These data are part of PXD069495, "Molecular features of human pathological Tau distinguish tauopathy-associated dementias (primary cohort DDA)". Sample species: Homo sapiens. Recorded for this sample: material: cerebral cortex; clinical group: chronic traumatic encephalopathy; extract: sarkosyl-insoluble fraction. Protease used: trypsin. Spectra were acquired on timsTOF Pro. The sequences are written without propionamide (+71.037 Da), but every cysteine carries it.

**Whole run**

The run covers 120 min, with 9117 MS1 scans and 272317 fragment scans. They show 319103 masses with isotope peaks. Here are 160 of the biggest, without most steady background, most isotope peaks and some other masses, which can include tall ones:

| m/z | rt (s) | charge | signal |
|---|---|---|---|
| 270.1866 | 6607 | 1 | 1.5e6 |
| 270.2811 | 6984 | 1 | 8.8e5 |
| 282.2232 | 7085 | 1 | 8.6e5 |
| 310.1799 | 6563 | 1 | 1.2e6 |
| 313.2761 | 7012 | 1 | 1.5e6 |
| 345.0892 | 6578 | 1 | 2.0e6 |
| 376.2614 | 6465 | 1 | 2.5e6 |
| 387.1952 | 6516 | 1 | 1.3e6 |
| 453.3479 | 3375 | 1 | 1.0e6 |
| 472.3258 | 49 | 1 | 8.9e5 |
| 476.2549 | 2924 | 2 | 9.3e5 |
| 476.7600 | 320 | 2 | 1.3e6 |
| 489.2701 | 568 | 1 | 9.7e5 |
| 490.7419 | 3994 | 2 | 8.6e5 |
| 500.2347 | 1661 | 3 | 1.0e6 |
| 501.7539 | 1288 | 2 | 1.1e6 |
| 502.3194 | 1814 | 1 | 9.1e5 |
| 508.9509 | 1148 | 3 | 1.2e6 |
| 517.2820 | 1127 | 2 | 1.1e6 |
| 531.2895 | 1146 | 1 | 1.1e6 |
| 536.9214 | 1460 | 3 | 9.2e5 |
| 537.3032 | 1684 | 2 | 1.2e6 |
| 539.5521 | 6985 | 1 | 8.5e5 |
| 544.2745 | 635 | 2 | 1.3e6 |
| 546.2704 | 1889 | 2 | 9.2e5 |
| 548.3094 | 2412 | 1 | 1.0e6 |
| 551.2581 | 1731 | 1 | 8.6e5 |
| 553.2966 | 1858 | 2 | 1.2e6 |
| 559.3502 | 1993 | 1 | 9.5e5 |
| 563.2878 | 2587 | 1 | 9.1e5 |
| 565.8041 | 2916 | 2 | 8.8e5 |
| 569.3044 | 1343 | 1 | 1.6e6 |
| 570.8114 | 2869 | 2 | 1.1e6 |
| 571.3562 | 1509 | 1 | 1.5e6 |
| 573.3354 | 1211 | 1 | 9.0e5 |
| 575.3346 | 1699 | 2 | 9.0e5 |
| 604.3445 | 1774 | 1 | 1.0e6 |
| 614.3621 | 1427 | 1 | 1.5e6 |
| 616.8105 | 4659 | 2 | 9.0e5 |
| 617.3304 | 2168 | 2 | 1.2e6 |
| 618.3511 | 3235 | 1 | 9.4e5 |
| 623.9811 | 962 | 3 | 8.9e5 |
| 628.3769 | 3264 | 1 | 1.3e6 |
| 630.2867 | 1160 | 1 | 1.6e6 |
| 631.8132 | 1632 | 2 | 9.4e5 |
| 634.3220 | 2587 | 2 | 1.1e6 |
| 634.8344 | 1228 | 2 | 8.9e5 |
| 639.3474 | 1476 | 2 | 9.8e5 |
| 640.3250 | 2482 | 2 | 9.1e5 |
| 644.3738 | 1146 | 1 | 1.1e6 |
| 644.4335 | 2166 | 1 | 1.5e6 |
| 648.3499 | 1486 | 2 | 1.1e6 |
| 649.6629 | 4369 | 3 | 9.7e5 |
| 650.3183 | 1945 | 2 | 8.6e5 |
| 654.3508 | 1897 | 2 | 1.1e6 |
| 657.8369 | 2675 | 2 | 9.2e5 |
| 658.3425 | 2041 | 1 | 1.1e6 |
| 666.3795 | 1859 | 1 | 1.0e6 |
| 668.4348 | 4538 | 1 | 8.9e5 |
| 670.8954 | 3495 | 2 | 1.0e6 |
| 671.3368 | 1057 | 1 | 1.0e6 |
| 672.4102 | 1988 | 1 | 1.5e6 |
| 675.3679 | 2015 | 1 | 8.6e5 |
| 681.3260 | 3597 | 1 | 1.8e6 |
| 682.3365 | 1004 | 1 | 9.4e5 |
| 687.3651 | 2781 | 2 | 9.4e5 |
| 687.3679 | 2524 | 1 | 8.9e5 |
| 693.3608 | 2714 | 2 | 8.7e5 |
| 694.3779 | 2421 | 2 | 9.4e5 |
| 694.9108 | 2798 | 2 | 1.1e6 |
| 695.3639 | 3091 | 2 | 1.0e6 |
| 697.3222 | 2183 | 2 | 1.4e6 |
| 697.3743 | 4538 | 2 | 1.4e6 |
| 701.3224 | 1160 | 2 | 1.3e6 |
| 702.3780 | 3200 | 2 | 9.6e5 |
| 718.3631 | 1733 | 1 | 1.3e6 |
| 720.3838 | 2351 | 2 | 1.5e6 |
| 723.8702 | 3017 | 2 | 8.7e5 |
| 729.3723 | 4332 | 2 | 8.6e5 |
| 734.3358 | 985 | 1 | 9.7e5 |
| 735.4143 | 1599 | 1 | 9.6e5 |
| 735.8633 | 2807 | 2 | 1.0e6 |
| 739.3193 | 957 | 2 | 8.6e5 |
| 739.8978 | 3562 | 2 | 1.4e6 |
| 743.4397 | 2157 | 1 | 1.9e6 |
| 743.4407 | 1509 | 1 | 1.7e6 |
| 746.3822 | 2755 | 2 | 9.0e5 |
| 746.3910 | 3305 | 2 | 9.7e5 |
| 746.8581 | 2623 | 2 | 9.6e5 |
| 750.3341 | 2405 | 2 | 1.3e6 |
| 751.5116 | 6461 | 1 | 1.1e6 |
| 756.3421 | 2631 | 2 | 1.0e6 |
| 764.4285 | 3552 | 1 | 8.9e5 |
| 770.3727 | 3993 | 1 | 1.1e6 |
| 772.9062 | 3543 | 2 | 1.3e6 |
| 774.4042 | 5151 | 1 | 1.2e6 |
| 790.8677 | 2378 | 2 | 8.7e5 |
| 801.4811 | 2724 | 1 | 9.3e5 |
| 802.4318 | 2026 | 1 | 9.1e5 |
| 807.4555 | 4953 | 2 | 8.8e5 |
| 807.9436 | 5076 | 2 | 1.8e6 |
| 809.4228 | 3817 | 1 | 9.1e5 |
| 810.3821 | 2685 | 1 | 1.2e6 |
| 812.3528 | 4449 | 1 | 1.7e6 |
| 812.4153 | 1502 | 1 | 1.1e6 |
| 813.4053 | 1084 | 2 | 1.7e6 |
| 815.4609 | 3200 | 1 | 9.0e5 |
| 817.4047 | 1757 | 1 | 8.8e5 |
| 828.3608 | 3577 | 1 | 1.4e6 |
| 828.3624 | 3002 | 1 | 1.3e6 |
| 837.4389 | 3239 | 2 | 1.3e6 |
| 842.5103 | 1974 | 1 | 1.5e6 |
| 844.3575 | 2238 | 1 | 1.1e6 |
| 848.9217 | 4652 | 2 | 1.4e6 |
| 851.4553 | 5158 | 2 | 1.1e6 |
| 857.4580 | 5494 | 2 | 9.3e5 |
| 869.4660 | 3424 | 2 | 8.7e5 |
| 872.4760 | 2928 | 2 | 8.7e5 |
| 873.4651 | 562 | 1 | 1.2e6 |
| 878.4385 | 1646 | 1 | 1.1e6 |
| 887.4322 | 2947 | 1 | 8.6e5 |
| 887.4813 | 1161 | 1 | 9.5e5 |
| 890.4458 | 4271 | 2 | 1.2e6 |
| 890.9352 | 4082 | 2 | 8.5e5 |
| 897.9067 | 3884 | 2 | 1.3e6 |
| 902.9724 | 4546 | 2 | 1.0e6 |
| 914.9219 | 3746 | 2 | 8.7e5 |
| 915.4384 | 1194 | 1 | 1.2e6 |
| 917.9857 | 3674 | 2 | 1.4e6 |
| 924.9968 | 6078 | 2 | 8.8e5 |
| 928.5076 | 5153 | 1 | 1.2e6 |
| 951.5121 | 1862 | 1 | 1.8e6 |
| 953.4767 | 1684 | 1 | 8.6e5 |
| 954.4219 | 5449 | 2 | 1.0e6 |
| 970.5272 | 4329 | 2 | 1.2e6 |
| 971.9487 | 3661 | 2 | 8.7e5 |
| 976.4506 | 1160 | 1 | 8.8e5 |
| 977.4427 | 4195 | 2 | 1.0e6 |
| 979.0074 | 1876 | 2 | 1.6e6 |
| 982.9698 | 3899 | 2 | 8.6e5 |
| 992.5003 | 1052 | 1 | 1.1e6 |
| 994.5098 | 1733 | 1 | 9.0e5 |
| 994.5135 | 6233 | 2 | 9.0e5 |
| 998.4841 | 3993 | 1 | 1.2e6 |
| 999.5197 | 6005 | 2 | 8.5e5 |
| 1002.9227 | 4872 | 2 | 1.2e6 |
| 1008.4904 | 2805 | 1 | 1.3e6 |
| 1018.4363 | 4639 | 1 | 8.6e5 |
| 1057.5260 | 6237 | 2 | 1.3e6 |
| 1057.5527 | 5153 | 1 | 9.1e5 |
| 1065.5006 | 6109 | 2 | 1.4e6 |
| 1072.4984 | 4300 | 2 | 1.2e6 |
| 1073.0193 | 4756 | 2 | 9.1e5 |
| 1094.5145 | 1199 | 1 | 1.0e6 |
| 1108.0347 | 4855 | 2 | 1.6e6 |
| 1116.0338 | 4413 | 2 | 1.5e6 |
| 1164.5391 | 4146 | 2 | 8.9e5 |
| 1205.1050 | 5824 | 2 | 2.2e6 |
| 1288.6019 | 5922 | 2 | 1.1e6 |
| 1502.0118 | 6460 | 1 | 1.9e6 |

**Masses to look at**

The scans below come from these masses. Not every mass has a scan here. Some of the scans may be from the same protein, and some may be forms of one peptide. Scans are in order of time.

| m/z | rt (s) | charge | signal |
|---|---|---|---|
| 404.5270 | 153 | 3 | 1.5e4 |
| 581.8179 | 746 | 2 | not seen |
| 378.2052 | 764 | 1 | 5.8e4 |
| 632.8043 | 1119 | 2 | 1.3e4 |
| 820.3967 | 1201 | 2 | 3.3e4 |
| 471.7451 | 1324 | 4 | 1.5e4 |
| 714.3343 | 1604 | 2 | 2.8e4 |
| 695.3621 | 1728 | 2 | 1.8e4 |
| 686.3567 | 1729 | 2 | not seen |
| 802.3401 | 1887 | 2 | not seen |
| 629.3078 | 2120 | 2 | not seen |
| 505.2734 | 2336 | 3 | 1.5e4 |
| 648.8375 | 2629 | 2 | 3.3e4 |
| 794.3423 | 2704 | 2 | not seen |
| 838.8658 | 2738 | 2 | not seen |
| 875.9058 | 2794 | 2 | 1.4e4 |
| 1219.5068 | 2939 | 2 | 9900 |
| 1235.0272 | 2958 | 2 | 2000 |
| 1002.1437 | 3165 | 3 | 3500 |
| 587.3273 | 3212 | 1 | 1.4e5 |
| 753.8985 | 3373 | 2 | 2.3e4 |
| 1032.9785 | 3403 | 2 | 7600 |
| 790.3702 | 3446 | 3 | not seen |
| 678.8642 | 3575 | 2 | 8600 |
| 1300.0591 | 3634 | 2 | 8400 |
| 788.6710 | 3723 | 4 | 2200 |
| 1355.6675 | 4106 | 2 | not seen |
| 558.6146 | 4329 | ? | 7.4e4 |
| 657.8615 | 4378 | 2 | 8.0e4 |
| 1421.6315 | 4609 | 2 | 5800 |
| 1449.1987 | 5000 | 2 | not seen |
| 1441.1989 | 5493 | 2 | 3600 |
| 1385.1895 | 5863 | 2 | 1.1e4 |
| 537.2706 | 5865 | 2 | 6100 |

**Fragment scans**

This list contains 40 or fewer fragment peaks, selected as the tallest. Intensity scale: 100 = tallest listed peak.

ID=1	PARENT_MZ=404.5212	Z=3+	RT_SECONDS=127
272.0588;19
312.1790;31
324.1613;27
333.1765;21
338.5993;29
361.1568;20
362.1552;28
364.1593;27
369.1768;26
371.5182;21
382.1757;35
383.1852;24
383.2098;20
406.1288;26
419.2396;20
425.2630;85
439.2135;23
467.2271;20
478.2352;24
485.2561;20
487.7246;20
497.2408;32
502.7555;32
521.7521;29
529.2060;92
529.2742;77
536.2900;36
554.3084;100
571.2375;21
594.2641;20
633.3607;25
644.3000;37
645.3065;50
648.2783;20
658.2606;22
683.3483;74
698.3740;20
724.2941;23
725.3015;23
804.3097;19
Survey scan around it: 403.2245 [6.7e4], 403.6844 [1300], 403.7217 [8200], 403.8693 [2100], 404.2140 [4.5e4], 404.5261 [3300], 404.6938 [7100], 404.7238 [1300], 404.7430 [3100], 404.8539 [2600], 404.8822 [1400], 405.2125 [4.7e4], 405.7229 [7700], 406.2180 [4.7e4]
What each peak is:
- y2 +HR, 312.1790
- y3 +L, 425.2630
- y4 +E, 554.3084
- y5 +E, 683.3483
- b4, 382.1757
- b5 +M[Oxidation], 529.2060
- b6 +E, 658.2606
- y4-H2O, 536.2900
- y5-H2O^2+, 333.1765
- b4-H2O, 364.1593
- internal-M[Oxidation]EE, 406.1288
Best hit: QAAE[Dehydrated]M[Oxidation]EELHR (80%) / something else (20%)

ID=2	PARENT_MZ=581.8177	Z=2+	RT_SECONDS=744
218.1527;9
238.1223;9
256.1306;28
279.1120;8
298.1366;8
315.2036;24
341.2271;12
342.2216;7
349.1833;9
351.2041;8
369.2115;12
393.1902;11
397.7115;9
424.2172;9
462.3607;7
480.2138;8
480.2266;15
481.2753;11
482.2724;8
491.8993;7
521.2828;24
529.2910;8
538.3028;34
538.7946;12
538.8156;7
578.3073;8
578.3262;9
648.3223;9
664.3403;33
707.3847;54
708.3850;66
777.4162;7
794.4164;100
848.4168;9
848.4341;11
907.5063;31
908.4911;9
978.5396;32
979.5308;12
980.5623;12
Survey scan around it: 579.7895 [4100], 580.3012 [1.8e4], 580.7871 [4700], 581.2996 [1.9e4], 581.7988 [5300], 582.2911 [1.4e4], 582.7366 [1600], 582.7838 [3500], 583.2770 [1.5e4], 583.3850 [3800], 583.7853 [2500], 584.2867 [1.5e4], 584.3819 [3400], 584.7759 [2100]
What each peak is:
- y2 +AK, 218.1527
- y3 +P, 315.2036
- y7, 707.3847
- y8 +S, 794.4164
- y8^2+, 397.7115
- y9 +L, 907.5063
- y10 +A, 978.5396
- y11^2+ +P, 538.3028
- b3 +SPA, 256.1306
- b4 +L, 369.2115
- b9, 848.4341
- y5-H2O, 521.2828
- y11-H2O^2+, 529.2910
- b3-H2O, 238.1223
- b4-H2O, 351.2041
- internal-SPAH, 393.1902
Best hit: SPALSPAHSPAK (99%)

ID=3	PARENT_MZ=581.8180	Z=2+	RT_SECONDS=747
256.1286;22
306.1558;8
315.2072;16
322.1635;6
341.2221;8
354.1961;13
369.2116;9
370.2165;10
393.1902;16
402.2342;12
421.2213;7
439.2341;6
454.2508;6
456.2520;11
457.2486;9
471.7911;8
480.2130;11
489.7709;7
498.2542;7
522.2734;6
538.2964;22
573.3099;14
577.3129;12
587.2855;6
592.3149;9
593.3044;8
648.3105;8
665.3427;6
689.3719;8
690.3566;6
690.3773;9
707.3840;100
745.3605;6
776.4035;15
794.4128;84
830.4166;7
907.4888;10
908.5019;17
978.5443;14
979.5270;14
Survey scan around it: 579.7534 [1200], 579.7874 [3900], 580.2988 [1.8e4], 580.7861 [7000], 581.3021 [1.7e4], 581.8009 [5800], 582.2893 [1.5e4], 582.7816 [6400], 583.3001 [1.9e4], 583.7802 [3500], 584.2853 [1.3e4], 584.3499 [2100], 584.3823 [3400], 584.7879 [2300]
Same precursor as scan 2 and at about the same time. The peaks in common include that scan's b3, b4, y3, y7, y8, y9, y10 and y11^2+.
What each peak is:
- y3 +PAK, 315.2072
- y4 +S, 402.2342
- y7 +PAH, 707.3840
- y7^2+, 354.1961
- y8 +S, 794.4128
- y9 +L, 907.4888
- y9^2+, 454.2508
- y10 +A, 978.5443
- y10^2+, 489.7709
- y11^2+ +P, 538.2964
- b3 +SPA, 256.1286
- b4 +L, 369.2116
- b5 +S, 456.2520
- y5-NH3, 522.2734
- y6-H2O, 592.3149
- y6-NH3, 593.3044
- y7-H2O, 689.3719
- y7-NH3, 690.3566
- y8-H2O, 776.4035
- b9-H2O, 830.4166
- prec-NH3^2+, 573.3099
- internal-PAH, 306.1558
- internal-SPAH, 393.1902
Best hit: SPALSPAHSPAK (99%)

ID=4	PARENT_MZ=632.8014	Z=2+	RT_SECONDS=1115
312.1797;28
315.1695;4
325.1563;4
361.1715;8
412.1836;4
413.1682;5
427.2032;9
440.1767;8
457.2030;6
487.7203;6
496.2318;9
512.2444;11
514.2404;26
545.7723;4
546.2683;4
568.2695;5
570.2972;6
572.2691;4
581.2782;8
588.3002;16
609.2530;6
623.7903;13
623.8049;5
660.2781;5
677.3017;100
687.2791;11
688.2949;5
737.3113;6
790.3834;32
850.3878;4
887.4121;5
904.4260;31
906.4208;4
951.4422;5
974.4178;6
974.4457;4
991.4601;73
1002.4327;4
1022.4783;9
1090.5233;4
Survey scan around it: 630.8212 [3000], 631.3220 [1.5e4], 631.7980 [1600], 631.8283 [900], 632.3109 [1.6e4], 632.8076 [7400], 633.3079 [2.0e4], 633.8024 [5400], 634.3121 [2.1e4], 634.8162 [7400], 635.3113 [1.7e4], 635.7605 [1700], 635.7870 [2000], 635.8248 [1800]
What each peak is:
- y2 +HR, 312.1797
- y3 +D, 427.2032
- y4 +S, 514.2404
- y5 +Y, 677.3017
- y6 +I, 790.3834
- y7 +N, 904.4260
- y8 +S, 991.4601
- y8^2+, 496.2318
- y9 +V, 1090.5233
- y9^2+, 545.7723
- b4, 361.1715
- b6 +NI, 588.3002
- y5-NH3, 660.2781
- y7-NH3, 887.4121
- y8-NH3, 974.4457
- y8-NH3^2+, 487.7203
- b5-H2O, 457.2030
- b6-H2O, 570.2972
- prec-H2O^2+, 623.7903
Best hit: SSVSNIYSDHR (99%)

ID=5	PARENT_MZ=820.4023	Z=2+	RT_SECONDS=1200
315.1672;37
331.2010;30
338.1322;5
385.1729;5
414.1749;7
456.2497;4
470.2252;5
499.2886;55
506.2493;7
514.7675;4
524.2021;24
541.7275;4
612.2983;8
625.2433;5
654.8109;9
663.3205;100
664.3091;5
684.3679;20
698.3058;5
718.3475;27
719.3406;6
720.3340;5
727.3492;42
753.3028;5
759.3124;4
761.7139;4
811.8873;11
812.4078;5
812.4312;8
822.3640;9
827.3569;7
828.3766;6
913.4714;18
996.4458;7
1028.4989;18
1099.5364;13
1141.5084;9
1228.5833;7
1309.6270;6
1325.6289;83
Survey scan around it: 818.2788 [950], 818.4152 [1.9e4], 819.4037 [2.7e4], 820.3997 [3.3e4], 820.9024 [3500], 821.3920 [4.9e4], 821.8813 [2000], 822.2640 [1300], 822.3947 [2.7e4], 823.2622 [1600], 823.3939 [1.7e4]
What each peak is:
- y3 +PSK, 331.2010
- y5 +PA, 499.2886
- y7 +GQ, 684.3679
- y8 +Q, 812.4312
- y9 +T, 913.4714
- y10 +D, 1028.4989
- y11 +A, 1099.5364
- y12 +E, 1228.5833
- y13 +P, 1325.6289
- y13^2+, 663.3205
- y14^2+ +Q, 727.3492
- b3 +SVQ, 315.1672
- b6 +PEA, 612.2983
- b8 +DT, 828.3766
- b11 +QGQ, 1141.5084
- y10-NH3^2+, 506.2493
- y13-NH3^2+, 654.8109
- y14-H2O^2+, 718.3475
- prec-NH3^2+, 811.8873
Best hit: SVQPEADTQGQPAPSK (99%)

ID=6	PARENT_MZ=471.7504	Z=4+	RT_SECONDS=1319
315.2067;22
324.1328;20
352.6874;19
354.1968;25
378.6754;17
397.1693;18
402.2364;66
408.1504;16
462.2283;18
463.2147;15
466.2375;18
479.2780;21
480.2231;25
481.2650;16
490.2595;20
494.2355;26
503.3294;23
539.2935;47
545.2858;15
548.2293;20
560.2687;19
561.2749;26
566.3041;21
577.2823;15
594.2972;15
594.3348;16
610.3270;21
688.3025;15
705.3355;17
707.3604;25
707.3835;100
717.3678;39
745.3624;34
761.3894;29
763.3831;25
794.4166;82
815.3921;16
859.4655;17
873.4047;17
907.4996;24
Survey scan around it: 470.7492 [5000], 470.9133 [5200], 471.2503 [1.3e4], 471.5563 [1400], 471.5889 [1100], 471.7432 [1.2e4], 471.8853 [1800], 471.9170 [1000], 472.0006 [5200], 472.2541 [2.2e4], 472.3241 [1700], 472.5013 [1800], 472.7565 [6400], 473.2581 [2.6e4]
Against scan 3, this peptide measures about 721.35 Da heavier. The peaks in common include scan 3's y3, y4, y7, y7^2+, y8 and y9.
What each peak is:
- y3 +PAK, 315.2067
- y4 +S, 402.2364
- y5 +H, 539.2935
- y6 +A, 610.3270
- y7 +P, 707.3835
- y7^2+, 354.1968
- y8 +S, 794.4166
- y9 +L, 907.4996
- y10-NH3^2+, 481.2650
- b6-NH3, 705.3355
- internal-QLHS, 466.2375
- internal-PAHSPA, 561.2749
Best hit: SQQQLHSPALSPAHSPAK (90%)

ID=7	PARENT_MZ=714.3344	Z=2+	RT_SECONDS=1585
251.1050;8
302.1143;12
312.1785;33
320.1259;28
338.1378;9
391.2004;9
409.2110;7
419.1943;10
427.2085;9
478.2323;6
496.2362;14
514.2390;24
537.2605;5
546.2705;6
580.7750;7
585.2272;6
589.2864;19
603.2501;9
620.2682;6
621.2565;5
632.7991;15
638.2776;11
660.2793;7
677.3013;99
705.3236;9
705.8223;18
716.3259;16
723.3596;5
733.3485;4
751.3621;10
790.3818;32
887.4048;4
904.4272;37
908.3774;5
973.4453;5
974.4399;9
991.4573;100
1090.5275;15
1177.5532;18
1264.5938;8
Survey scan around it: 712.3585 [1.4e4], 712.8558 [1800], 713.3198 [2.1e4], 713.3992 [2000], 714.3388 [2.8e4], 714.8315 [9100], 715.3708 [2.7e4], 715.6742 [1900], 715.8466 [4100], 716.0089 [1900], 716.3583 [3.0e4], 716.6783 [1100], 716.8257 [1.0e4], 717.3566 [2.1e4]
Against scan 4, the neutral mass is about 163.07 Da heavier. The peaks in common include that scan's y3, y4, y5, y6, y7, y8, y8^2+ and y9. Moved by the same mass: that scan's b6 to 751.3621 (b7 here).
What each peak is:
- y2 +HR, 312.1785
- y3 +D, 427.2085
- y4 +S, 514.2390
- y5 +Y, 677.3013
- y6 +I, 790.3818
- y7 +N, 904.4272
- y8 +S, 991.4573
- y8^2+, 496.2362
- y9 +V, 1090.5275
- y10 +S, 1177.5532
- y10^2+, 589.2864
- y11 +S, 1264.5938
- y11^2+, 632.7991
- b2 +YS, 251.1050
- b3 +S, 338.1378
- b6 +VSN, 638.2776
- b7 +I, 751.3621
- y5-NH3, 660.2793
- y7-NH3, 887.4048
- y8-H2O, 973.4453
- y8-NH3, 974.4399
- y9-NH3^2+, 537.2605
- y10-NH3^2+, 580.7750
- b3-H2O, 320.1259
- b4-H2O, 419.1943
- b6-H2O, 620.2682
- b6-NH3, 621.2565
- b7-H2O, 733.3485
- prec-H2O^2+, 705.3236
- prec-NH3^2+, 705.8223
- internal-NIY, 391.2004
- internal-SNIY, 478.2323
Best hit: YSSVSNIYSDHR (99%)

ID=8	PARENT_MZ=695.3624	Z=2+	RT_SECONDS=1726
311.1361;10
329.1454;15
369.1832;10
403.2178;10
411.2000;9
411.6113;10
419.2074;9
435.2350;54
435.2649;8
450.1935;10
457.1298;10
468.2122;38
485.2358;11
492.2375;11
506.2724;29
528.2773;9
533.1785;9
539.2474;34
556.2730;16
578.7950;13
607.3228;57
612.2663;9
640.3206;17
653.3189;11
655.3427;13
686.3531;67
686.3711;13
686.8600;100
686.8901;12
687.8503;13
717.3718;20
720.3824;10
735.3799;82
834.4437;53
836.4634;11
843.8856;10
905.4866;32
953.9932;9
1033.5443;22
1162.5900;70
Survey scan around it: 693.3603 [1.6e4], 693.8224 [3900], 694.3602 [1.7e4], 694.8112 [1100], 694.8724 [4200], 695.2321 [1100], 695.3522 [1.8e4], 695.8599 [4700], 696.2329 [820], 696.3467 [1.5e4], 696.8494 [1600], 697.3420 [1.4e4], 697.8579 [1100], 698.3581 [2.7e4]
What each peak is:
- y3 +PYR, 435.2350
- y4 +A, 506.2724
- y5 +T, 607.3228
- y6 +Q, 735.3799
- y7 +V, 834.4437
- y8 +A, 905.4866
- y9 +Q, 1033.5443
- y10 +E, 1162.5900
- b4, 485.2358
- b5 +A, 556.2730
- b6 +V, 655.3427
- y6-H2O, 717.3718
- b4-NH3, 468.2122
- b5-NH3, 539.2474
- a5, 528.2773
- prec-H2O^2+, 686.3531
- internal-EQA-H2O, 311.1361
- internal-EQA, 329.1454
- prec-H2O^2+ isotope, 686.8600
Best hit: QVEQAVQTAPYR (99%)

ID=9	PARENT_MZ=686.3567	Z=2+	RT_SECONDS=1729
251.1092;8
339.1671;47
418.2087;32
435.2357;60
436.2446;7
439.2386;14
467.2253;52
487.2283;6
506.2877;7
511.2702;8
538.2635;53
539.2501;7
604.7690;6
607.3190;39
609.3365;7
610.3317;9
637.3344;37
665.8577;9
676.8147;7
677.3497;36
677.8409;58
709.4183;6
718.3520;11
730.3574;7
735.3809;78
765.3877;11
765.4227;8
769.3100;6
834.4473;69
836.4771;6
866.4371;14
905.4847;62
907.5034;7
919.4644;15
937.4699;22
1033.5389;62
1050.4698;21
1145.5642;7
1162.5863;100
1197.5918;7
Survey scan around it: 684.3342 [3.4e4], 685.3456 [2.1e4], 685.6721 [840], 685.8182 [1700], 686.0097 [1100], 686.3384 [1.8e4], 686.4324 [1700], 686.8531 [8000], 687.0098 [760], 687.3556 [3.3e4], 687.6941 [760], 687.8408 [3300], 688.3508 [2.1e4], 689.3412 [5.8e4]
What each peak is: no ion series assigned
Best hit: unknown

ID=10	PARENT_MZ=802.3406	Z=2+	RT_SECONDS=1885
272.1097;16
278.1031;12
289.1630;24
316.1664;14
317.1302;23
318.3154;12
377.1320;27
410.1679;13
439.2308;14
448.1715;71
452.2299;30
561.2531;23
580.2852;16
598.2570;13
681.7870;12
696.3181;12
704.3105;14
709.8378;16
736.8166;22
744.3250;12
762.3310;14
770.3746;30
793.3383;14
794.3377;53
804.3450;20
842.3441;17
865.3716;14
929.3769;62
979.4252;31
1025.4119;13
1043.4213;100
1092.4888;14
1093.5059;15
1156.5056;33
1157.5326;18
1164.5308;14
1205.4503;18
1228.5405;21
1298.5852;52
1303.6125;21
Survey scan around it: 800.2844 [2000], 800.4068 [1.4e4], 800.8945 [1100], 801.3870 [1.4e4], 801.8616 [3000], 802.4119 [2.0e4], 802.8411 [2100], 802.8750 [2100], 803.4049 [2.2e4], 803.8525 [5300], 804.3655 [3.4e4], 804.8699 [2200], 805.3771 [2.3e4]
What each peak is:
- y3 +GGR, 289.1630
- y4 +Y, 452.2299
- y5 +Q, 580.2852
- y7 +M[Oxidation]D, 842.3441
- y8 +S, 929.3769
- y9 +N, 1043.4213
- y10 +L, 1156.5056
- y12 +AA, 1298.5852
- y13^2+ +C, 736.8166
- b3 +MCA, 377.1320
- b4 +A, 448.1715
- b5 +L, 561.2531
- b7 +NS, 762.3310
- y9-CH4SO, 979.4252
- y9-H2O, 1025.4119
- b7-H2O, 744.3250
- a2, 278.1031
- prec-H2O^2+, 793.3383
- internal-CAA, 317.1302
Best hit: MCAALNSM[Oxidation]DQYGGR (99%)

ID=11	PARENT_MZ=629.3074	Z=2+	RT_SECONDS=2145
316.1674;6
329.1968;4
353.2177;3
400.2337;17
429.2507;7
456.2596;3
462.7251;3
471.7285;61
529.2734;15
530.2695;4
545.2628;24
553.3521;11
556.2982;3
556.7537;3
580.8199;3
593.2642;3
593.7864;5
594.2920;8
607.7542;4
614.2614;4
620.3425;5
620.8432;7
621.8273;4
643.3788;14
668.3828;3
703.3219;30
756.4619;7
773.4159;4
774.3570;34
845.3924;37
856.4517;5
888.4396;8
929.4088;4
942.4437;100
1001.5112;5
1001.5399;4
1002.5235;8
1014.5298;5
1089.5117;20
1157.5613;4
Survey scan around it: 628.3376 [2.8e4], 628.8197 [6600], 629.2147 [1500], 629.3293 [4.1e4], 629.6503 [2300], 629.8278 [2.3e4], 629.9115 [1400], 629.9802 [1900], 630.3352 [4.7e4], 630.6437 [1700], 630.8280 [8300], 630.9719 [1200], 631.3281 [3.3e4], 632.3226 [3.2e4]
What each peak is:
- y3 +PGR, 329.1968
- y4 +A, 400.2337
- y5 +E, 529.2734
- y6 +C, 703.3219
- y7 +A, 774.3570
- y8 +A, 845.3924
- y9 +P, 942.4437
- y9^2+, 471.7285
- y10 +F, 1089.5117
- y10^2+, 545.2628
- y11^2+ +P, 593.7864
- b3 +APF, 316.1674
- b9, 929.4088
- y9-H2O^2+, 462.7251
- internal-PAACEA, 614.2614
Best hit: APFPAACEAPGR (99%)

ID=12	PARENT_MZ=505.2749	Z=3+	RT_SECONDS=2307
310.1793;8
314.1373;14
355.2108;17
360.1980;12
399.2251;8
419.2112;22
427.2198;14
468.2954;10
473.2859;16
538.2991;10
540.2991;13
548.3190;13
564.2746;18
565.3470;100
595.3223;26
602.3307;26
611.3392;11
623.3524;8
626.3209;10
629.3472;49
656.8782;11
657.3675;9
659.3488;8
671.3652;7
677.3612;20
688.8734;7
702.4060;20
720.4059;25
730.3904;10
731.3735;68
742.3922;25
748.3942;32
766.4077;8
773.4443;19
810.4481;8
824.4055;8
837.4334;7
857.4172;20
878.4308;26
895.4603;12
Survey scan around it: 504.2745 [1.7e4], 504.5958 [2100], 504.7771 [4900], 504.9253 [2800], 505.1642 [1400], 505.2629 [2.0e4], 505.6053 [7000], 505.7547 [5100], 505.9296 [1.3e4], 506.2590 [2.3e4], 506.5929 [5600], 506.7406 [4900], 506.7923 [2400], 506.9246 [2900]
What each peak is:
- y3 +PM[Oxidation]R, 419.2112
- y5 +PL, 629.3472
- y6 +H, 766.4077
- y7 +A, 837.4334
- y12^2+, 688.8734
- b5, 564.2746
- b6 +L, 677.3612
- b7 +A, 748.3942
- y3-CH4SO, 355.2108
- y4-CH4SO, 468.2954
- y5-CH4SO, 565.3470
- y6-CH4SO, 702.4060
- y7-CH4SO, 773.4443
- b6-H2O, 659.3488
- b7-H2O, 730.3904
- a7, 720.4059
- internal-PTD, 314.1373
- internal-PTDL, 427.2198
- internal-PTDLLA, 611.3392
Best hit: HPTDLLAHPLPM[Oxidation]R (99%)
Likely interfering peptide: MFEELGQR (2+), giving y3 360.1980, y4 473.2859, y5 602.3307, y6 731.3735

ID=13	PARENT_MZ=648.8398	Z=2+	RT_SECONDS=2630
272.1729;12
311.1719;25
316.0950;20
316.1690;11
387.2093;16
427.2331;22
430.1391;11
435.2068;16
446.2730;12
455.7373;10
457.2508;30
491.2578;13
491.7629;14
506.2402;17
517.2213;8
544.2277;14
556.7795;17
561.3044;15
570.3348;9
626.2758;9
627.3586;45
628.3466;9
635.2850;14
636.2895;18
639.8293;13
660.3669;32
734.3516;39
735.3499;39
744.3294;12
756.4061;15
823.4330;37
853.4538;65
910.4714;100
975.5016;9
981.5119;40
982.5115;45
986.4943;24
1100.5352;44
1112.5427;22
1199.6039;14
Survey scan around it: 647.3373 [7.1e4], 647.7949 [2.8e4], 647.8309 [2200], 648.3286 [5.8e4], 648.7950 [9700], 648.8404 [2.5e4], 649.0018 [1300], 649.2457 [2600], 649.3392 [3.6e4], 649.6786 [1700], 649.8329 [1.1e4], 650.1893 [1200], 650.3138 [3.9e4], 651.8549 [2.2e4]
What each peak is:
- y2 +PR, 272.1729
- y4 +GQ, 457.2508
- y5 +L, 570.3348
- y6 +G, 627.3586
- y7 +E, 756.4061
- y8 +P, 853.4538
- y8^2+, 427.2331
- y9 +G, 910.4714
- y9^2+, 455.7373
- y10 +A, 981.5119
- y10^2+, 491.2578
- y11 +M, 1112.5427
- y11^2+, 556.7795
- b3 +IAM, 316.1690
- b4 +A, 387.2093
- prec-H2O^2+, 639.8293
- y10^2+ isotope, 491.7629
- y10 isotope, 982.5115
Best hit: IAMAGPEGLGQPR (99%)

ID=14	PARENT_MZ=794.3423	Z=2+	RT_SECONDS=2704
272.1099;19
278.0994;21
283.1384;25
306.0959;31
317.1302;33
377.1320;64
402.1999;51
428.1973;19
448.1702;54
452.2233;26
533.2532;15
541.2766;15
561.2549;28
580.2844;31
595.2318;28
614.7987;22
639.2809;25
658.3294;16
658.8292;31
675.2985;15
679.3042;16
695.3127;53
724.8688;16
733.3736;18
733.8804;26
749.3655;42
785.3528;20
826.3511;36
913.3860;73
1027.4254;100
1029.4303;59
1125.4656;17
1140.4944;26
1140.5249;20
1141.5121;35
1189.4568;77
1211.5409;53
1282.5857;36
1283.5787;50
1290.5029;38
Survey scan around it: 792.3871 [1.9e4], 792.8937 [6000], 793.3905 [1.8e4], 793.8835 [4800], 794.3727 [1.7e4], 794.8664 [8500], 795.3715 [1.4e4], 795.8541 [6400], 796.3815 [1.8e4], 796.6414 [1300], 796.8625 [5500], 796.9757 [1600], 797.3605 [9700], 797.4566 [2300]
Compared with scan 10, the neutral mass is about 16.00 Da lighter. The peaks in common include that scan's b3, b4, b5, y4 and y5. Moved by the same mass: scan 10's y7 to 826.3511, y8 to 913.3860, y9 to 1027.4254, y10 to 1140.5249, y12 to 1282.5857.
What each peak is:
- y4, 452.2233
- y5 +Q, 580.2844
- y6 +D, 695.3127
- y7 +M, 826.3511
- y8 +S, 913.3860
- y9 +N, 1027.4254
- y10 +L, 1140.5249
- y11 +A, 1211.5409
- y12 +A, 1282.5857
- b2 +MC, 306.0959
- b3 +A, 377.1320
- b4 +A, 448.1702
- b5 +L, 561.2549
- b6 +N, 675.2985
- a2, 278.0994
- internal-CAA, 317.1302
- y12 isotope, 1283.5787
Best hit: MCAALNSMDQYGGR (99%)

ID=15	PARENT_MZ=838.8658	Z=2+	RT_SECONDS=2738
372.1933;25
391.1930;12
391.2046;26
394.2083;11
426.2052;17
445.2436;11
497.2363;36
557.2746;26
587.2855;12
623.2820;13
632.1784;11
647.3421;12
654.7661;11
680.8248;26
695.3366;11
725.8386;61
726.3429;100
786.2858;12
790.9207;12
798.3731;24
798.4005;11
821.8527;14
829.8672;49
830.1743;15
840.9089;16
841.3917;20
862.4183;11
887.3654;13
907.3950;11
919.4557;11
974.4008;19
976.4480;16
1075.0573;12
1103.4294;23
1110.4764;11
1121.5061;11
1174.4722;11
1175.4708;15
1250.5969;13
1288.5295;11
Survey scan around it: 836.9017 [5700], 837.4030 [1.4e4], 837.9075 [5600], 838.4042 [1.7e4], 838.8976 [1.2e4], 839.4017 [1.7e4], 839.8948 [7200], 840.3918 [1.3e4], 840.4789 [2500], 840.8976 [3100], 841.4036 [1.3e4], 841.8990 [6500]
What each peak is:
- y3 +PM[Oxidation]K, 391.2046
- y7, 887.3654
- y8 +S, 974.4008
- y9 +E, 1103.4294
- y10 +A, 1174.4722
- y11 +N, 1288.5295
- y10-CH4SO, 1110.4764
- b3-NH3, 372.1933
- b5-NH3, 557.2746
- prec-H2O^2+, 829.8672
- y10 isotope, 1175.4708
Best hit: QFLNAESAYM[Oxidation]DPM[Oxidation]K (90%)

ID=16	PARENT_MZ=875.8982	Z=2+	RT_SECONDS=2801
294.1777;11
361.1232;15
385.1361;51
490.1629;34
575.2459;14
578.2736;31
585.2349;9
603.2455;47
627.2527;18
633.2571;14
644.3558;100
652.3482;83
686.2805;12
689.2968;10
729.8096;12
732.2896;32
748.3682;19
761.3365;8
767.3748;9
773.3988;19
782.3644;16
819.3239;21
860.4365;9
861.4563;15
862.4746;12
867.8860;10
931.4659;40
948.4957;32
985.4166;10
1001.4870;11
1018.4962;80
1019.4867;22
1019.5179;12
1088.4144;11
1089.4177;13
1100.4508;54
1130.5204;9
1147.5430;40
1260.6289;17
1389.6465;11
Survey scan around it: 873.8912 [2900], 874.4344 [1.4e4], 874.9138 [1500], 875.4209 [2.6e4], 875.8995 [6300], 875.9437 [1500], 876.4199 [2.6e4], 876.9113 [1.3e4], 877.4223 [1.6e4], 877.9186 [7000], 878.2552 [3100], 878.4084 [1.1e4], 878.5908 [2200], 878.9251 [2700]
What each peak is:
- y5, 644.3558
- y6 +E, 773.3988
- y8 +GT, 931.4659
- y9 +S, 1018.4962
- y10 +E, 1147.5430
- y11 +L, 1260.6289
- y13^2+ +CE, 782.3644
- b3 +DAC, 361.1232
- b4 +E, 490.1629
- b5 +L, 603.2455
- b6 +E, 732.2896
- b7 +S, 819.3239
- y9-NH3, 1001.4870
- y10-NH3, 1130.5204
- b5-H2O, 585.2349
- b10-H2O, 1088.4144
- b10-H2O isotope, 1089.4177
Best hit: DACELESGTEPCVVR selected as M+1 (99%)

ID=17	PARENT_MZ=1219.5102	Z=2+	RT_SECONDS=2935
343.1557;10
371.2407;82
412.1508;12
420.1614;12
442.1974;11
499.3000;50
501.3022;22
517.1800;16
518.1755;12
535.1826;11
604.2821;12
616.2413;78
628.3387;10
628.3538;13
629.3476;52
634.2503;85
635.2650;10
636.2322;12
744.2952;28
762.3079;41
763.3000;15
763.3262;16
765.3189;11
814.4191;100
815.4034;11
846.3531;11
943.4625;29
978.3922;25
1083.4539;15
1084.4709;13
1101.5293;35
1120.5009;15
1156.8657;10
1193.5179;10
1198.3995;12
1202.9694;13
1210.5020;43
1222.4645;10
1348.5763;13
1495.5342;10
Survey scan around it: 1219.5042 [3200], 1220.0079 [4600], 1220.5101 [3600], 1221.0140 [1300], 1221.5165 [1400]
What each peak is:
- y3 +PVR, 371.2407
- y4 +Q, 499.3000
- y5 +E, 628.3387
- y6 +W, 814.4191
- y7 +E, 943.4625
- y9 +SA, 1101.5293
- b5, 535.1826
- b6 +V, 634.2503
- b7 +Q, 762.3079
- b9 +TD, 978.3922
- b11 +DE, 1222.4645
- b14 +DSA, 1495.5342
- b6-H2O, 616.2413
- b7-H2O, 744.2952
- prec-H2O^2+, 1210.5020
Best hit: SADCSVQTDDEDSAEWEQPVR (99%)

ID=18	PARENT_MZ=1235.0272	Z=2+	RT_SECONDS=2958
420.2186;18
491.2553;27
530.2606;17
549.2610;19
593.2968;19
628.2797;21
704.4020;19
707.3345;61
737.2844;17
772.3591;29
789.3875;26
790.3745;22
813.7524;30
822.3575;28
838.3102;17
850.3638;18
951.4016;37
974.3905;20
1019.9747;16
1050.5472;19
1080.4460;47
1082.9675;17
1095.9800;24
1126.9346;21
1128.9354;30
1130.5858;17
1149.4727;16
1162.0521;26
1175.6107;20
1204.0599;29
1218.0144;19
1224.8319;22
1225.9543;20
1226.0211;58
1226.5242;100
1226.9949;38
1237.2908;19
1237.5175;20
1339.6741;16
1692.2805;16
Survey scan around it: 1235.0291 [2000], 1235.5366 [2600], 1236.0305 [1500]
What each peak is:
- y4, 420.2186
- y5 +A, 491.2553
- y7 +DT, 707.3345
- y8 +D, 822.3575
- y9 +E, 951.4016
- y10 +E, 1080.4460
- b7, 789.3875
- b7-NH3, 772.3591
- prec-H2O^2+, 1226.0211
- prec-NH3^2+, 1226.5242
Best hit: QILEM[Oxidation]SAEEDNLEEDDTATSGR (90%)

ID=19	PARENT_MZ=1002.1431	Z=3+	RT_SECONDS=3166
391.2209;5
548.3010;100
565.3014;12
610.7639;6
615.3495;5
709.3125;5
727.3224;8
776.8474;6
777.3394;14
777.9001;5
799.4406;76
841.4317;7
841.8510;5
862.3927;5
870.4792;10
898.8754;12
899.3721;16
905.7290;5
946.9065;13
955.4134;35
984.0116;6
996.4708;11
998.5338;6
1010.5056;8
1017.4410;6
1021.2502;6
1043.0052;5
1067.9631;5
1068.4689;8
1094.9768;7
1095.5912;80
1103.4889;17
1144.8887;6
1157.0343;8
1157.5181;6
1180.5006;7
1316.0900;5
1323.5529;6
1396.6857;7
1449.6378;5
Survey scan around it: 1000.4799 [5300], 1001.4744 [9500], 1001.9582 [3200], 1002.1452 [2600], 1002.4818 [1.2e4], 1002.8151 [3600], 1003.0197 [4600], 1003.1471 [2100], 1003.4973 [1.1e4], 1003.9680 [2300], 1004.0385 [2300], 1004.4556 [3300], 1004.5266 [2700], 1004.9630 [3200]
What each peak is:
- y7, 615.3495
- y9 +PS, 799.4406
- y10 +A, 870.4792
- y11 +Q, 998.5338
- y12 +P, 1095.5912
- y12^2+, 548.3010
- y17^2+, 841.4317
- b13, 1323.5529
- b15^2+ +QT, 776.8474
- b17^2+ +ED, 898.8754
- b18^2+ +L, 955.4134
- b20^2+ +PQ, 1067.9631
- b21^2+ +A, 1103.4889
- b26^2+, 1316.0900
- y9-H2O^2+, 391.2209
- y21-H2O^2+, 1043.0052
- b18-NH3^2+, 946.9065
- b21-NH3^2+, 1094.9768
- prec-NH3^3+, 996.4708
- b17^2+ isotope, 899.3721
- b20^2+ isotope, 1068.4689
Best hit: SYGHSPTTANYGSQTEDLPQAPSGLAAAGR (90%)

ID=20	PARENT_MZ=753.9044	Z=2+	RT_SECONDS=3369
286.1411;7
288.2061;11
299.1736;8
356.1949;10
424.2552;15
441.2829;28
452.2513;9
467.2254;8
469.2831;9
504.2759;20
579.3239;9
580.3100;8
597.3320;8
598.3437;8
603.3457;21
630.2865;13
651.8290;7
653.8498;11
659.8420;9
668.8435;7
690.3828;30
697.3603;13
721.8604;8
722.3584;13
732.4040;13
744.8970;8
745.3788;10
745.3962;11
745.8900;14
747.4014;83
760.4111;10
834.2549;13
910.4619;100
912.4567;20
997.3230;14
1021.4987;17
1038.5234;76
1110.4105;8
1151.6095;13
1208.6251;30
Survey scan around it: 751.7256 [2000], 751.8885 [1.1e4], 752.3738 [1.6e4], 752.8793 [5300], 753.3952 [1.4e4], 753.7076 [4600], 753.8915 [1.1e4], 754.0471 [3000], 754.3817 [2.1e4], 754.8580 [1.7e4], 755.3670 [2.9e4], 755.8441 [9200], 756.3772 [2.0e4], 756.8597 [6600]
What each peak is:
- y2 +LR, 288.2061
- y4 +TD, 504.2759
- y5 +V, 603.3457
- y6 +S, 690.3828
- y7 +G, 747.4014
- y8 +Y, 910.4619
- y9 +Q, 1038.5234
- y10 +L, 1151.6095
- y11 +G, 1208.6251
- y12^2+ +Q, 668.8435
- y13^2+ +G, 697.3603
- b3 +LGQ, 299.1736
- b4 +G, 356.1949
- b5 +L, 469.2831
- b6 +Q, 597.3320
- b7 +Y, 760.4111
- y9-NH3, 1021.4987
- y12-H2O^2+, 659.8420
- b5-NH3, 452.2513
- b6-H2O, 579.3239
- b6-NH3, 580.3100
- a5, 441.2829
- a7, 732.4040
- prec-H2O^2+, 744.8970
- prec-NH3^2+, 745.3788
- prec-H2O^2+ isotope, 745.3962
Best hit: LGQGLQYGSVTDLR (99%)

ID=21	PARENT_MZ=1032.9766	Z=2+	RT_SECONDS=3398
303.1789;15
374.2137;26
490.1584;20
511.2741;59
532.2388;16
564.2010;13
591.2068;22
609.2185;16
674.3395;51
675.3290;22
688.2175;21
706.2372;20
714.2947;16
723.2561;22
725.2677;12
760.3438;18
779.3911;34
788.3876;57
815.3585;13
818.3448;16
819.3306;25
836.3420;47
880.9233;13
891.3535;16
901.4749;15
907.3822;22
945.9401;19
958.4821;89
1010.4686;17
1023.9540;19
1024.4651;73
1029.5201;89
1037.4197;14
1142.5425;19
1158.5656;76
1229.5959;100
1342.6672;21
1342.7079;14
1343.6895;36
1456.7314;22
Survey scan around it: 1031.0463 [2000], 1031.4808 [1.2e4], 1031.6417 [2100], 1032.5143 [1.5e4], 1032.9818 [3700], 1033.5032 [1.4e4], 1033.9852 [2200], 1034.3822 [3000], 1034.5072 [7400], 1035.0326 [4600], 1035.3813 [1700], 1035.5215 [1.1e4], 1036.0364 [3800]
What each peak is:
- y2 +QR, 303.1789
- y3 +A, 374.2137
- y4 +H, 511.2741
- y5 +Y, 674.3395
- y6 +N, 788.3876
- y7 +L, 901.4749
- y8 +G, 958.4821
- y9 +A, 1029.5201
- y10 +E, 1158.5656
- y11 +A, 1229.5959
- y12 +L, 1342.6672
- y13 +N, 1456.7314
- y14^2+ +T, 779.3911
- y17^2+ +MSD, 945.9401
- b6, 609.2185
- b7 +N, 723.2561
- b8 +L, 836.3420
- b9 +A, 907.3822
- b5-H2O, 490.1584
- b6-H2O, 591.2068
- b7-NH3, 706.2372
- b8-H2O, 818.3448
- b8-NH3, 819.3306
- prec-H2O^2+, 1023.9540
- prec-NH3^2+, 1024.4651
Best hit: SSMSDTNLAEAGLNYHAQR (99%)

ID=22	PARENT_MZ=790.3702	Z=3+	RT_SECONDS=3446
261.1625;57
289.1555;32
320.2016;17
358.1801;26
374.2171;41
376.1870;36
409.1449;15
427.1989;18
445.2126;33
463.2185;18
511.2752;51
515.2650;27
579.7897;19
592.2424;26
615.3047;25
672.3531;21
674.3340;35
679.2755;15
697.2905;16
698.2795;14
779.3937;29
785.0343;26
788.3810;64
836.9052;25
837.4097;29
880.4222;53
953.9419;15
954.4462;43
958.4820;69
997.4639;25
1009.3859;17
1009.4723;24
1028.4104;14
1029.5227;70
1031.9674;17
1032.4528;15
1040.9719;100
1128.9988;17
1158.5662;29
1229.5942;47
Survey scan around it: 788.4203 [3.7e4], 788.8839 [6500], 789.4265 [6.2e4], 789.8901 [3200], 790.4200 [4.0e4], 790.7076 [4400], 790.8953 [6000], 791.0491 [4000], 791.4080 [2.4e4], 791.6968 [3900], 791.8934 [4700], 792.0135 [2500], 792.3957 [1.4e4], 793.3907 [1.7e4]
Against scan 21, the neutral mass is about 304.15 Da heavier. The peaks in common include scan 21's y4, y5, y6, y8, y9, y10, y11 and y14^2+.
What each peak is:
- y3 +AQR, 374.2171
- y4 +H, 511.2752
- y5 +Y, 674.3340
- y6 +N, 788.3810
- y8 +GL, 958.4820
- y9 +A, 1029.5227
- y9^2+, 515.2650
- y10 +E, 1158.5662
- y10^2+, 579.7897
- y11 +A, 1229.5942
- y11^2+, 615.3047
- y14^2+ +TNL, 779.3937
- y15^2+ +D, 836.9052
- y16^2+ +S, 880.4222
- b6, 697.2905
- b5-H2O, 592.2424
- b6-H2O, 679.2755
- b9-H2O, 1009.3859
- y15^2+ isotope, 837.4097
Best hit: [Formyl]-LYSSMSDTNLAEAGLNYHAQR (60%) / LYS[Formyl]SMSDTNLAEAGLNYHAQR (10%) / LYSS[Formyl]MSDTNLAEAGLNYHAQR (10%) / something else (20%)
Positional isomers that this scan does not fully resolve.

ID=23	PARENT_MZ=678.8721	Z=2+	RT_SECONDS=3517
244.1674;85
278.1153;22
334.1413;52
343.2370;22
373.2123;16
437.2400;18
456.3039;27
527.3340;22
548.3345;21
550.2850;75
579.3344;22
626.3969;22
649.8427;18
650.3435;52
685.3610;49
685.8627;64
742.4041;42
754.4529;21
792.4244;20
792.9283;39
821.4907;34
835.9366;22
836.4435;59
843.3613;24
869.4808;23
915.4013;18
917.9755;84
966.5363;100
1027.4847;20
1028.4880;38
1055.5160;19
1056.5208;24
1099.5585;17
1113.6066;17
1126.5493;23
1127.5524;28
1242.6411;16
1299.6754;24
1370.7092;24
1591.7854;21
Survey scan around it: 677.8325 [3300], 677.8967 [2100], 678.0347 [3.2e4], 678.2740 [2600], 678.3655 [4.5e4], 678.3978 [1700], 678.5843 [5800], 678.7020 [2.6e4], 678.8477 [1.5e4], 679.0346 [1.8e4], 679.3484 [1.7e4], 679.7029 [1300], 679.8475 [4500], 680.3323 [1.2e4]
What each peak is:
- y5, 527.3340
- y6 +V, 626.3969
- y7 +Q, 754.4529
- y8 +N[Deamidated], 869.4808
- y9 +P, 966.5363
- b2 +YN, 278.1153
Best hit: YNLPN[Deamidated]QVAPLAR (98%)

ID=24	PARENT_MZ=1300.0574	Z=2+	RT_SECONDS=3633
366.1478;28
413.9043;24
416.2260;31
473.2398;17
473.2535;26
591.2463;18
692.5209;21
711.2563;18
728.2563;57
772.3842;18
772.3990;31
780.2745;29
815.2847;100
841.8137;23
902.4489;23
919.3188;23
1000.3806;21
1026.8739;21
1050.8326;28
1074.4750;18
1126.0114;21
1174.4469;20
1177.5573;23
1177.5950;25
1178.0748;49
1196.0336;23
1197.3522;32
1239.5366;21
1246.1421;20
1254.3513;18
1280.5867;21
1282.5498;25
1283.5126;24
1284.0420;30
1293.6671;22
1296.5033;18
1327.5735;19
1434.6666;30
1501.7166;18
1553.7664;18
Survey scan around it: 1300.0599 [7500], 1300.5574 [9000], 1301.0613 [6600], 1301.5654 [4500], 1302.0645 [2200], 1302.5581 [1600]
What each peak is:
- y4, 416.2260
- y5 +G, 473.2398
- y8 +ALD, 772.3990
- y22^2+, 1126.0114
- b6, 728.2563
- b7 +S, 815.2847
Best hit: SSCSEYSPSPSLDSEAEALDGGPSR (90%)

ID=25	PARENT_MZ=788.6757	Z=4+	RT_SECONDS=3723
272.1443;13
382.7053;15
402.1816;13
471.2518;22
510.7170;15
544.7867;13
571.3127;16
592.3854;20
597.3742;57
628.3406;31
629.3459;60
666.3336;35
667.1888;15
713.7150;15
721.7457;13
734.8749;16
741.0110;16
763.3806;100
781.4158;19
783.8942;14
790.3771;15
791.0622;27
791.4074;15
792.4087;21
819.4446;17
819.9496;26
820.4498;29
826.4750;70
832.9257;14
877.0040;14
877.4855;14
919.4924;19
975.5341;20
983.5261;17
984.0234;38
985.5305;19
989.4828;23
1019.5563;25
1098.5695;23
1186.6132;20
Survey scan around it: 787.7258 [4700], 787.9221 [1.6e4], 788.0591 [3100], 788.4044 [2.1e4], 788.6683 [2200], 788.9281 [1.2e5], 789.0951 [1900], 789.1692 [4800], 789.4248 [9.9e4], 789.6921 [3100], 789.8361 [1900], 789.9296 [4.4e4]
What each peak is:
- y6, 666.3336
- y7 +P, 763.3806
- y9 +PE, 989.4828
- y10^2+ +V, 544.7867
- y16^2+, 819.4446
- y18^2+ +SI, 919.4924
- y19^2+ +Q, 983.5261
- b5, 597.3742
- b7 +TQ, 826.4750
- b11, 1186.6132
- b19^2+, 984.0234
- b21^3+ +PV, 721.7457
- b10-NH3, 1098.5695
- b19-NH3^2+, 975.5341
- y16^2+ isotope, 819.9496
- y16^2+ 2nd isotope, 820.4498
Best hit: RDVLITQMGTAQSIGLKPGPVPEPGAEPHR (90%)

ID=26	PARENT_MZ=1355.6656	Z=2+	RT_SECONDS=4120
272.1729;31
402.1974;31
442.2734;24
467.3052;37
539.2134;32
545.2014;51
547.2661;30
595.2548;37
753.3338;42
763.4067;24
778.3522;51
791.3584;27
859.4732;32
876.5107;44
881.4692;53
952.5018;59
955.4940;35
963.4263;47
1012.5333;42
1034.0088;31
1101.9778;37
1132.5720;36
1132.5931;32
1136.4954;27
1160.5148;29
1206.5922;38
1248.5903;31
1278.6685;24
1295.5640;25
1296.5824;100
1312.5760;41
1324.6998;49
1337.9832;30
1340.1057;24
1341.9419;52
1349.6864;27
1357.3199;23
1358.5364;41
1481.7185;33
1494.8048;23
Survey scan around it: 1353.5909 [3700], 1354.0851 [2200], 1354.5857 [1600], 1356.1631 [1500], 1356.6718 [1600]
What each peak is:
- y2 +PR, 272.1729
- y4 +GL, 442.2734
- y8, 881.4692
- y9 +A, 952.5018
- y13, 1324.6998
- y23^2+, 1132.5720
- b7, 778.3522
- b9 +QG, 963.4263
Best hit: EIGM[Oxidation]PFSQGPGTPATTAVAPCPAGLPR (90%)

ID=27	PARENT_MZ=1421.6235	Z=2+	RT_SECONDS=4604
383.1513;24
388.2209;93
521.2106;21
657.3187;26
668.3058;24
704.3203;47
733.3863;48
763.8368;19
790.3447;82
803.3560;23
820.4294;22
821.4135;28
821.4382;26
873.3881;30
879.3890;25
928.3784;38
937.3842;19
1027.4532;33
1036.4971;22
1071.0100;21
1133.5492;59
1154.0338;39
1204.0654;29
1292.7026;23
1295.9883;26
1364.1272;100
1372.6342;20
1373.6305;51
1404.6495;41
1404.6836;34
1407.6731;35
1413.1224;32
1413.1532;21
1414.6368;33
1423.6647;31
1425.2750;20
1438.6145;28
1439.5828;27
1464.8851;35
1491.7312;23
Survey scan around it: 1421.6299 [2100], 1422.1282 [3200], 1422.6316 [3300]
What each peak is:
- y4, 388.2209
- y7 +PTF, 733.3863
- y8 +S, 820.4294
- y10 +SE, 1036.4971
- y11 +P, 1133.5492
- y14 +PSS, 1404.6495
- b7, 790.3447
- b13, 1438.6145
- prec-H3PO4^2+, 1372.6342
- prec-NH3^2+, 1413.1224
Best hit: AYSYFASSSPPLS[Phospho]PSSPSESPTFSPGK (55%) / AYSYFASSS[Phospho]PPLSPSSPSESPTFSPGK (20%) / something else (25%)
Positional isomers that this scan does not fully resolve.

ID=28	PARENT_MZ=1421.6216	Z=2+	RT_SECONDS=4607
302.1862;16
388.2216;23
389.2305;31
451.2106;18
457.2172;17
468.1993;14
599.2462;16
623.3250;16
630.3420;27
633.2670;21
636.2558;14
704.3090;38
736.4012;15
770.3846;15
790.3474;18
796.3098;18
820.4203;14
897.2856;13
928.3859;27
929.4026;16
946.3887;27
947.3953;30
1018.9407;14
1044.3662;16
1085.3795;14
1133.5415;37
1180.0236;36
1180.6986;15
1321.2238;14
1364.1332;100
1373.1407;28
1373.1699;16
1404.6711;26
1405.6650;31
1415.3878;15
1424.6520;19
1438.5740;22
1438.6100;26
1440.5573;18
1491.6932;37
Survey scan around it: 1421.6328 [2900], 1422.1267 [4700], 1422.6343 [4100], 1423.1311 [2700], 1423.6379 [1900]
What each peak is:
- y4, 388.2216
- y8, 820.4203
- y11 +PSE, 1133.5415
- y14 +PSS, 1404.6711
- y15 +S, 1491.6932
- b7, 790.3474
- b9 +SS[Phospho], 1044.3662
- b13, 1438.6100
- b9-H3PO4, 946.3887
- b9-H3PO4 isotope, 947.3953
- y14 isotope, 1405.6650
Best hit: AYSYFASSS[Phospho]PPLSPSSPSESPTFSPGK (65%) / AYSYFASS[Phospho]SPPLSPSSPSESPTFSPGK (10%) / something else (25%)
Positional isomers that this scan does not fully resolve.

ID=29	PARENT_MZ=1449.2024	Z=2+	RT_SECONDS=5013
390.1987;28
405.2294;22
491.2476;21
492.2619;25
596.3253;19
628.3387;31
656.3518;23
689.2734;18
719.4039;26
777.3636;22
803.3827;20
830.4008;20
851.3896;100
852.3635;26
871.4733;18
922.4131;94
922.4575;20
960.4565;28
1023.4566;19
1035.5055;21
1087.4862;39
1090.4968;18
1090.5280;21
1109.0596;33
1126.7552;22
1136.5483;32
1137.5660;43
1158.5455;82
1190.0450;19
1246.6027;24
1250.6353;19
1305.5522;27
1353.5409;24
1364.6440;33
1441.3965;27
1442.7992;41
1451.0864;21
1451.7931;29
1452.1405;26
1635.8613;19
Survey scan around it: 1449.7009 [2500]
What each peak is:
- y4, 491.2476
- y8, 851.3896
- y9 +A, 922.4131
- y10 +L, 1035.5055
- y11 +T, 1136.5483
- b5, 656.3518
- b7 +SS, 830.4008
- b9 +QE, 1087.4862
- b10 +A, 1158.5455
- a5, 628.3387
Best hit: LVWQESSQEAPFM[Oxidation]VITLASDASSQTR (90%)

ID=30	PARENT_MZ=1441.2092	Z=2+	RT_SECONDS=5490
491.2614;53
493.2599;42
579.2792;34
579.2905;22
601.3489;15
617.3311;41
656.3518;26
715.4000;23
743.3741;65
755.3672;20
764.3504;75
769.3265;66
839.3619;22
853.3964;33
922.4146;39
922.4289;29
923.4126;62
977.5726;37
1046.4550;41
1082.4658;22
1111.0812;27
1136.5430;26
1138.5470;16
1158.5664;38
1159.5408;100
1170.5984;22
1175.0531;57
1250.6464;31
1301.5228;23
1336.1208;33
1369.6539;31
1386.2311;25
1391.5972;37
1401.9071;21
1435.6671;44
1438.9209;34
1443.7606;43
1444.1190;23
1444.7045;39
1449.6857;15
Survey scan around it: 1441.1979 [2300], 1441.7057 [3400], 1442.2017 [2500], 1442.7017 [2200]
Against scan 29, the neutral mass is about 15.99 Da lighter. Shared peaks include that scan's b5, y9 and y11.
What each peak is:
- y4, 491.2614
- y7 +DAS, 764.3504
- y9 +AS, 922.4289
- y11 +TL, 1136.5430
- b5, 656.3518
- b6 +S, 743.3741
Best hit: LVWQESSQEAPFMVITLASDASSQTR (60%) / something else (40%)

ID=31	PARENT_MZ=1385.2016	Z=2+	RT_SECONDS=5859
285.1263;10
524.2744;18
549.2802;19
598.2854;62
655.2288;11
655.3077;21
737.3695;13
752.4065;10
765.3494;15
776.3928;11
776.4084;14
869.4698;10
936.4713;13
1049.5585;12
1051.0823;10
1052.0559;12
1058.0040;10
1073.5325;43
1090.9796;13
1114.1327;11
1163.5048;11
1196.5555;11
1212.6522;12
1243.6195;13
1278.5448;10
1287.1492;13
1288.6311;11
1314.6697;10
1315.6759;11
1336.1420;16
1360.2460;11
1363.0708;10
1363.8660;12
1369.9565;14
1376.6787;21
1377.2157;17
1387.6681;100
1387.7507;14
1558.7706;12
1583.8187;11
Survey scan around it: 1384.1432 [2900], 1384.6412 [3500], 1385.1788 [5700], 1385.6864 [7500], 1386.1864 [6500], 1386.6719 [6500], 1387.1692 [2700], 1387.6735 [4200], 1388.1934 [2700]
What each peak is:
- y4, 549.2802
- y6 +NI, 776.4084
- y9 +PAE, 1073.5325
- y12 +GAL, 1314.6697
- y24^2+, 1243.6195
- y25^2+ +S, 1287.1492
- b7, 598.2854
- b8 +G, 655.3077
- b11 +PLA, 936.4713
- b12 +L, 1049.5585
- prec-NH3^2+, 1376.6787
- y12 isotope, 1315.6759
Best hit: VPSAGADGPLALYGWGALPAENISLCR (90%)

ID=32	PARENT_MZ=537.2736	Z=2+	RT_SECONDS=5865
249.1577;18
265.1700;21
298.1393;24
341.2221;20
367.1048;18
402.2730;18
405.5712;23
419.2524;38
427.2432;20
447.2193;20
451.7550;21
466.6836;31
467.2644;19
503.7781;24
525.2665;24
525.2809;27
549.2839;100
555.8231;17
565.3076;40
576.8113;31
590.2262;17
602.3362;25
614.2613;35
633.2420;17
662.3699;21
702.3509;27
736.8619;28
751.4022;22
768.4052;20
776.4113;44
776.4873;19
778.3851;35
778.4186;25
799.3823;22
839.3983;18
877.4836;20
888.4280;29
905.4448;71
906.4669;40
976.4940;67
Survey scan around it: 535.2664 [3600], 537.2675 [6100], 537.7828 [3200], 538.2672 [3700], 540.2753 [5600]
What each peak is:
- y4, 549.2839
- y5 +I, 662.3699
- y6 +N, 776.4113
- y7 +E, 905.4448
- y8 +A, 976.4940
- b3 +PAE, 298.1393
- b5 +NI, 525.2665
- y7-NH3, 888.4280
Best hit: PAENISLCR (99%)

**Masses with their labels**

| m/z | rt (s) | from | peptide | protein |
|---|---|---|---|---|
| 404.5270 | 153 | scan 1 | QAAE[Dehydrated]M[Oxidation]EELHR (uncertain) | BSN (or a close relative), if the peptide is right |
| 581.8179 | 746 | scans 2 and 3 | SPALSPAHSPAK | BSN |
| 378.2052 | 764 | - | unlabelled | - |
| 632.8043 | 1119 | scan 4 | SSVSNIYSDHR | BSN |
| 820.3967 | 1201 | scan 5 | SVQPEADTQGQPAPSK | BSN |
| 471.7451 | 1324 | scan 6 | SQQQLHSPALSPAHSPAK | BSN |
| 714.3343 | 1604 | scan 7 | YSSVSNIYSDHR | BSN |
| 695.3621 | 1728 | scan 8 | QVEQAVQTAPYR | BSN |
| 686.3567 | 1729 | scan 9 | unlabelled | - |
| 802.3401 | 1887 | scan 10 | MCAALNSM[Oxidation]DQYGGR | BSN |
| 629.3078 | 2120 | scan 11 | APFPAACEAPGR | BSN |
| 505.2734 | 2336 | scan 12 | HPTDLLAHPLPM[Oxidation]R | BSN |
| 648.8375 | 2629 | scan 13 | IAMAGPEGLGQPR | BSN |
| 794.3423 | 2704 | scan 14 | MCAALNSMDQYGGR | BSN |
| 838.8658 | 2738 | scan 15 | QFLNAESAYM[Oxidation]DPM[Oxidation]K | BSN |
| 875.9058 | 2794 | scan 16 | DACELESGTEPCVVR selected as M+1 | BSN |
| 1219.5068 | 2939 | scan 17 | SADCSVQTDDEDSAEWEQPVR | BSN |
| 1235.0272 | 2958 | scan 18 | QILEM[Oxidation]SAEEDNLEEDDTATSGR | BSN |
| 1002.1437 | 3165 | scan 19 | SYGHSPTTANYGSQTEDLPQAPSGLAAAGR | BSN |
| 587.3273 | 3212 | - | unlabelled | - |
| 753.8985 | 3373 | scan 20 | LGQGLQYGSVTDLR | BSN |
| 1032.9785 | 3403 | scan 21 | SSMSDTNLAEAGLNYHAQR | BSN |
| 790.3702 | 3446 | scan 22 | [Formyl]-LYSSMSDTNLAEAGLNYHAQR (site uncertain) | BSN |
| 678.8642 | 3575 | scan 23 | YNLPN[Deamidated]QVAPLAR | BSN |
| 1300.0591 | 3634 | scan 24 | SSCSEYSPSPSLDSEAEALDGGPSR | BSN |
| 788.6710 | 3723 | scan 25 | RDVLITQMGTAQSIGLKPGPVPEPGAEPHR | BSN |
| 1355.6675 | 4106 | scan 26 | EIGM[Oxidation]PFSQGPGTPATTAVAPCPAGLPR | BSN |
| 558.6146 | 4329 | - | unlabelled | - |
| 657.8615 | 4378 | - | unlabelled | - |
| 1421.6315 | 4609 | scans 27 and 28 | AYSYFASSS[Phospho]PPLSPSSPSESPTFSPGK (uncertain) | BSN, if the peptide is right |
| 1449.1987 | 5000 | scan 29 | LVWQESSQEAPFM[Oxidation]VITLASDASSQTR | BSN |
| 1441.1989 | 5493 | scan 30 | LVWQESSQEAPFMVITLASDASSQTR (uncertain) | BSN, if the peptide is right |
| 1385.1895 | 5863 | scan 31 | VPSAGADGPLALYGWGALPAENISLCR | BSN |
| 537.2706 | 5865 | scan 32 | PAENISLCR | BSN |

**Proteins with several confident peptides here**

- Scans 2, 3, 4, 5, 6, 7, 8, 10, 11, 12, 13, 14, 15, 16, 17, 18, 19, 20, 21, 22, 23, 24, 25, 26, 29, 31 and 32: 25 peptides of Protein bassoon (BSN, Q9UPA5). These scans cover residues 238-255, 366-381, 846-867, 1121-1145, 1289-1302, 1369-1395, 1418-1447, 1545-1570, 1618-1644, 1776-1787, 1802-1843, 1980-2000, 2033-2059, 2061-2072, 2101-2114, 2475-2486, 2511-2523, 2564-2578 and 2607-2627 of its 3926 residues. Scans 1, 27, 28 and 30 may belong here too.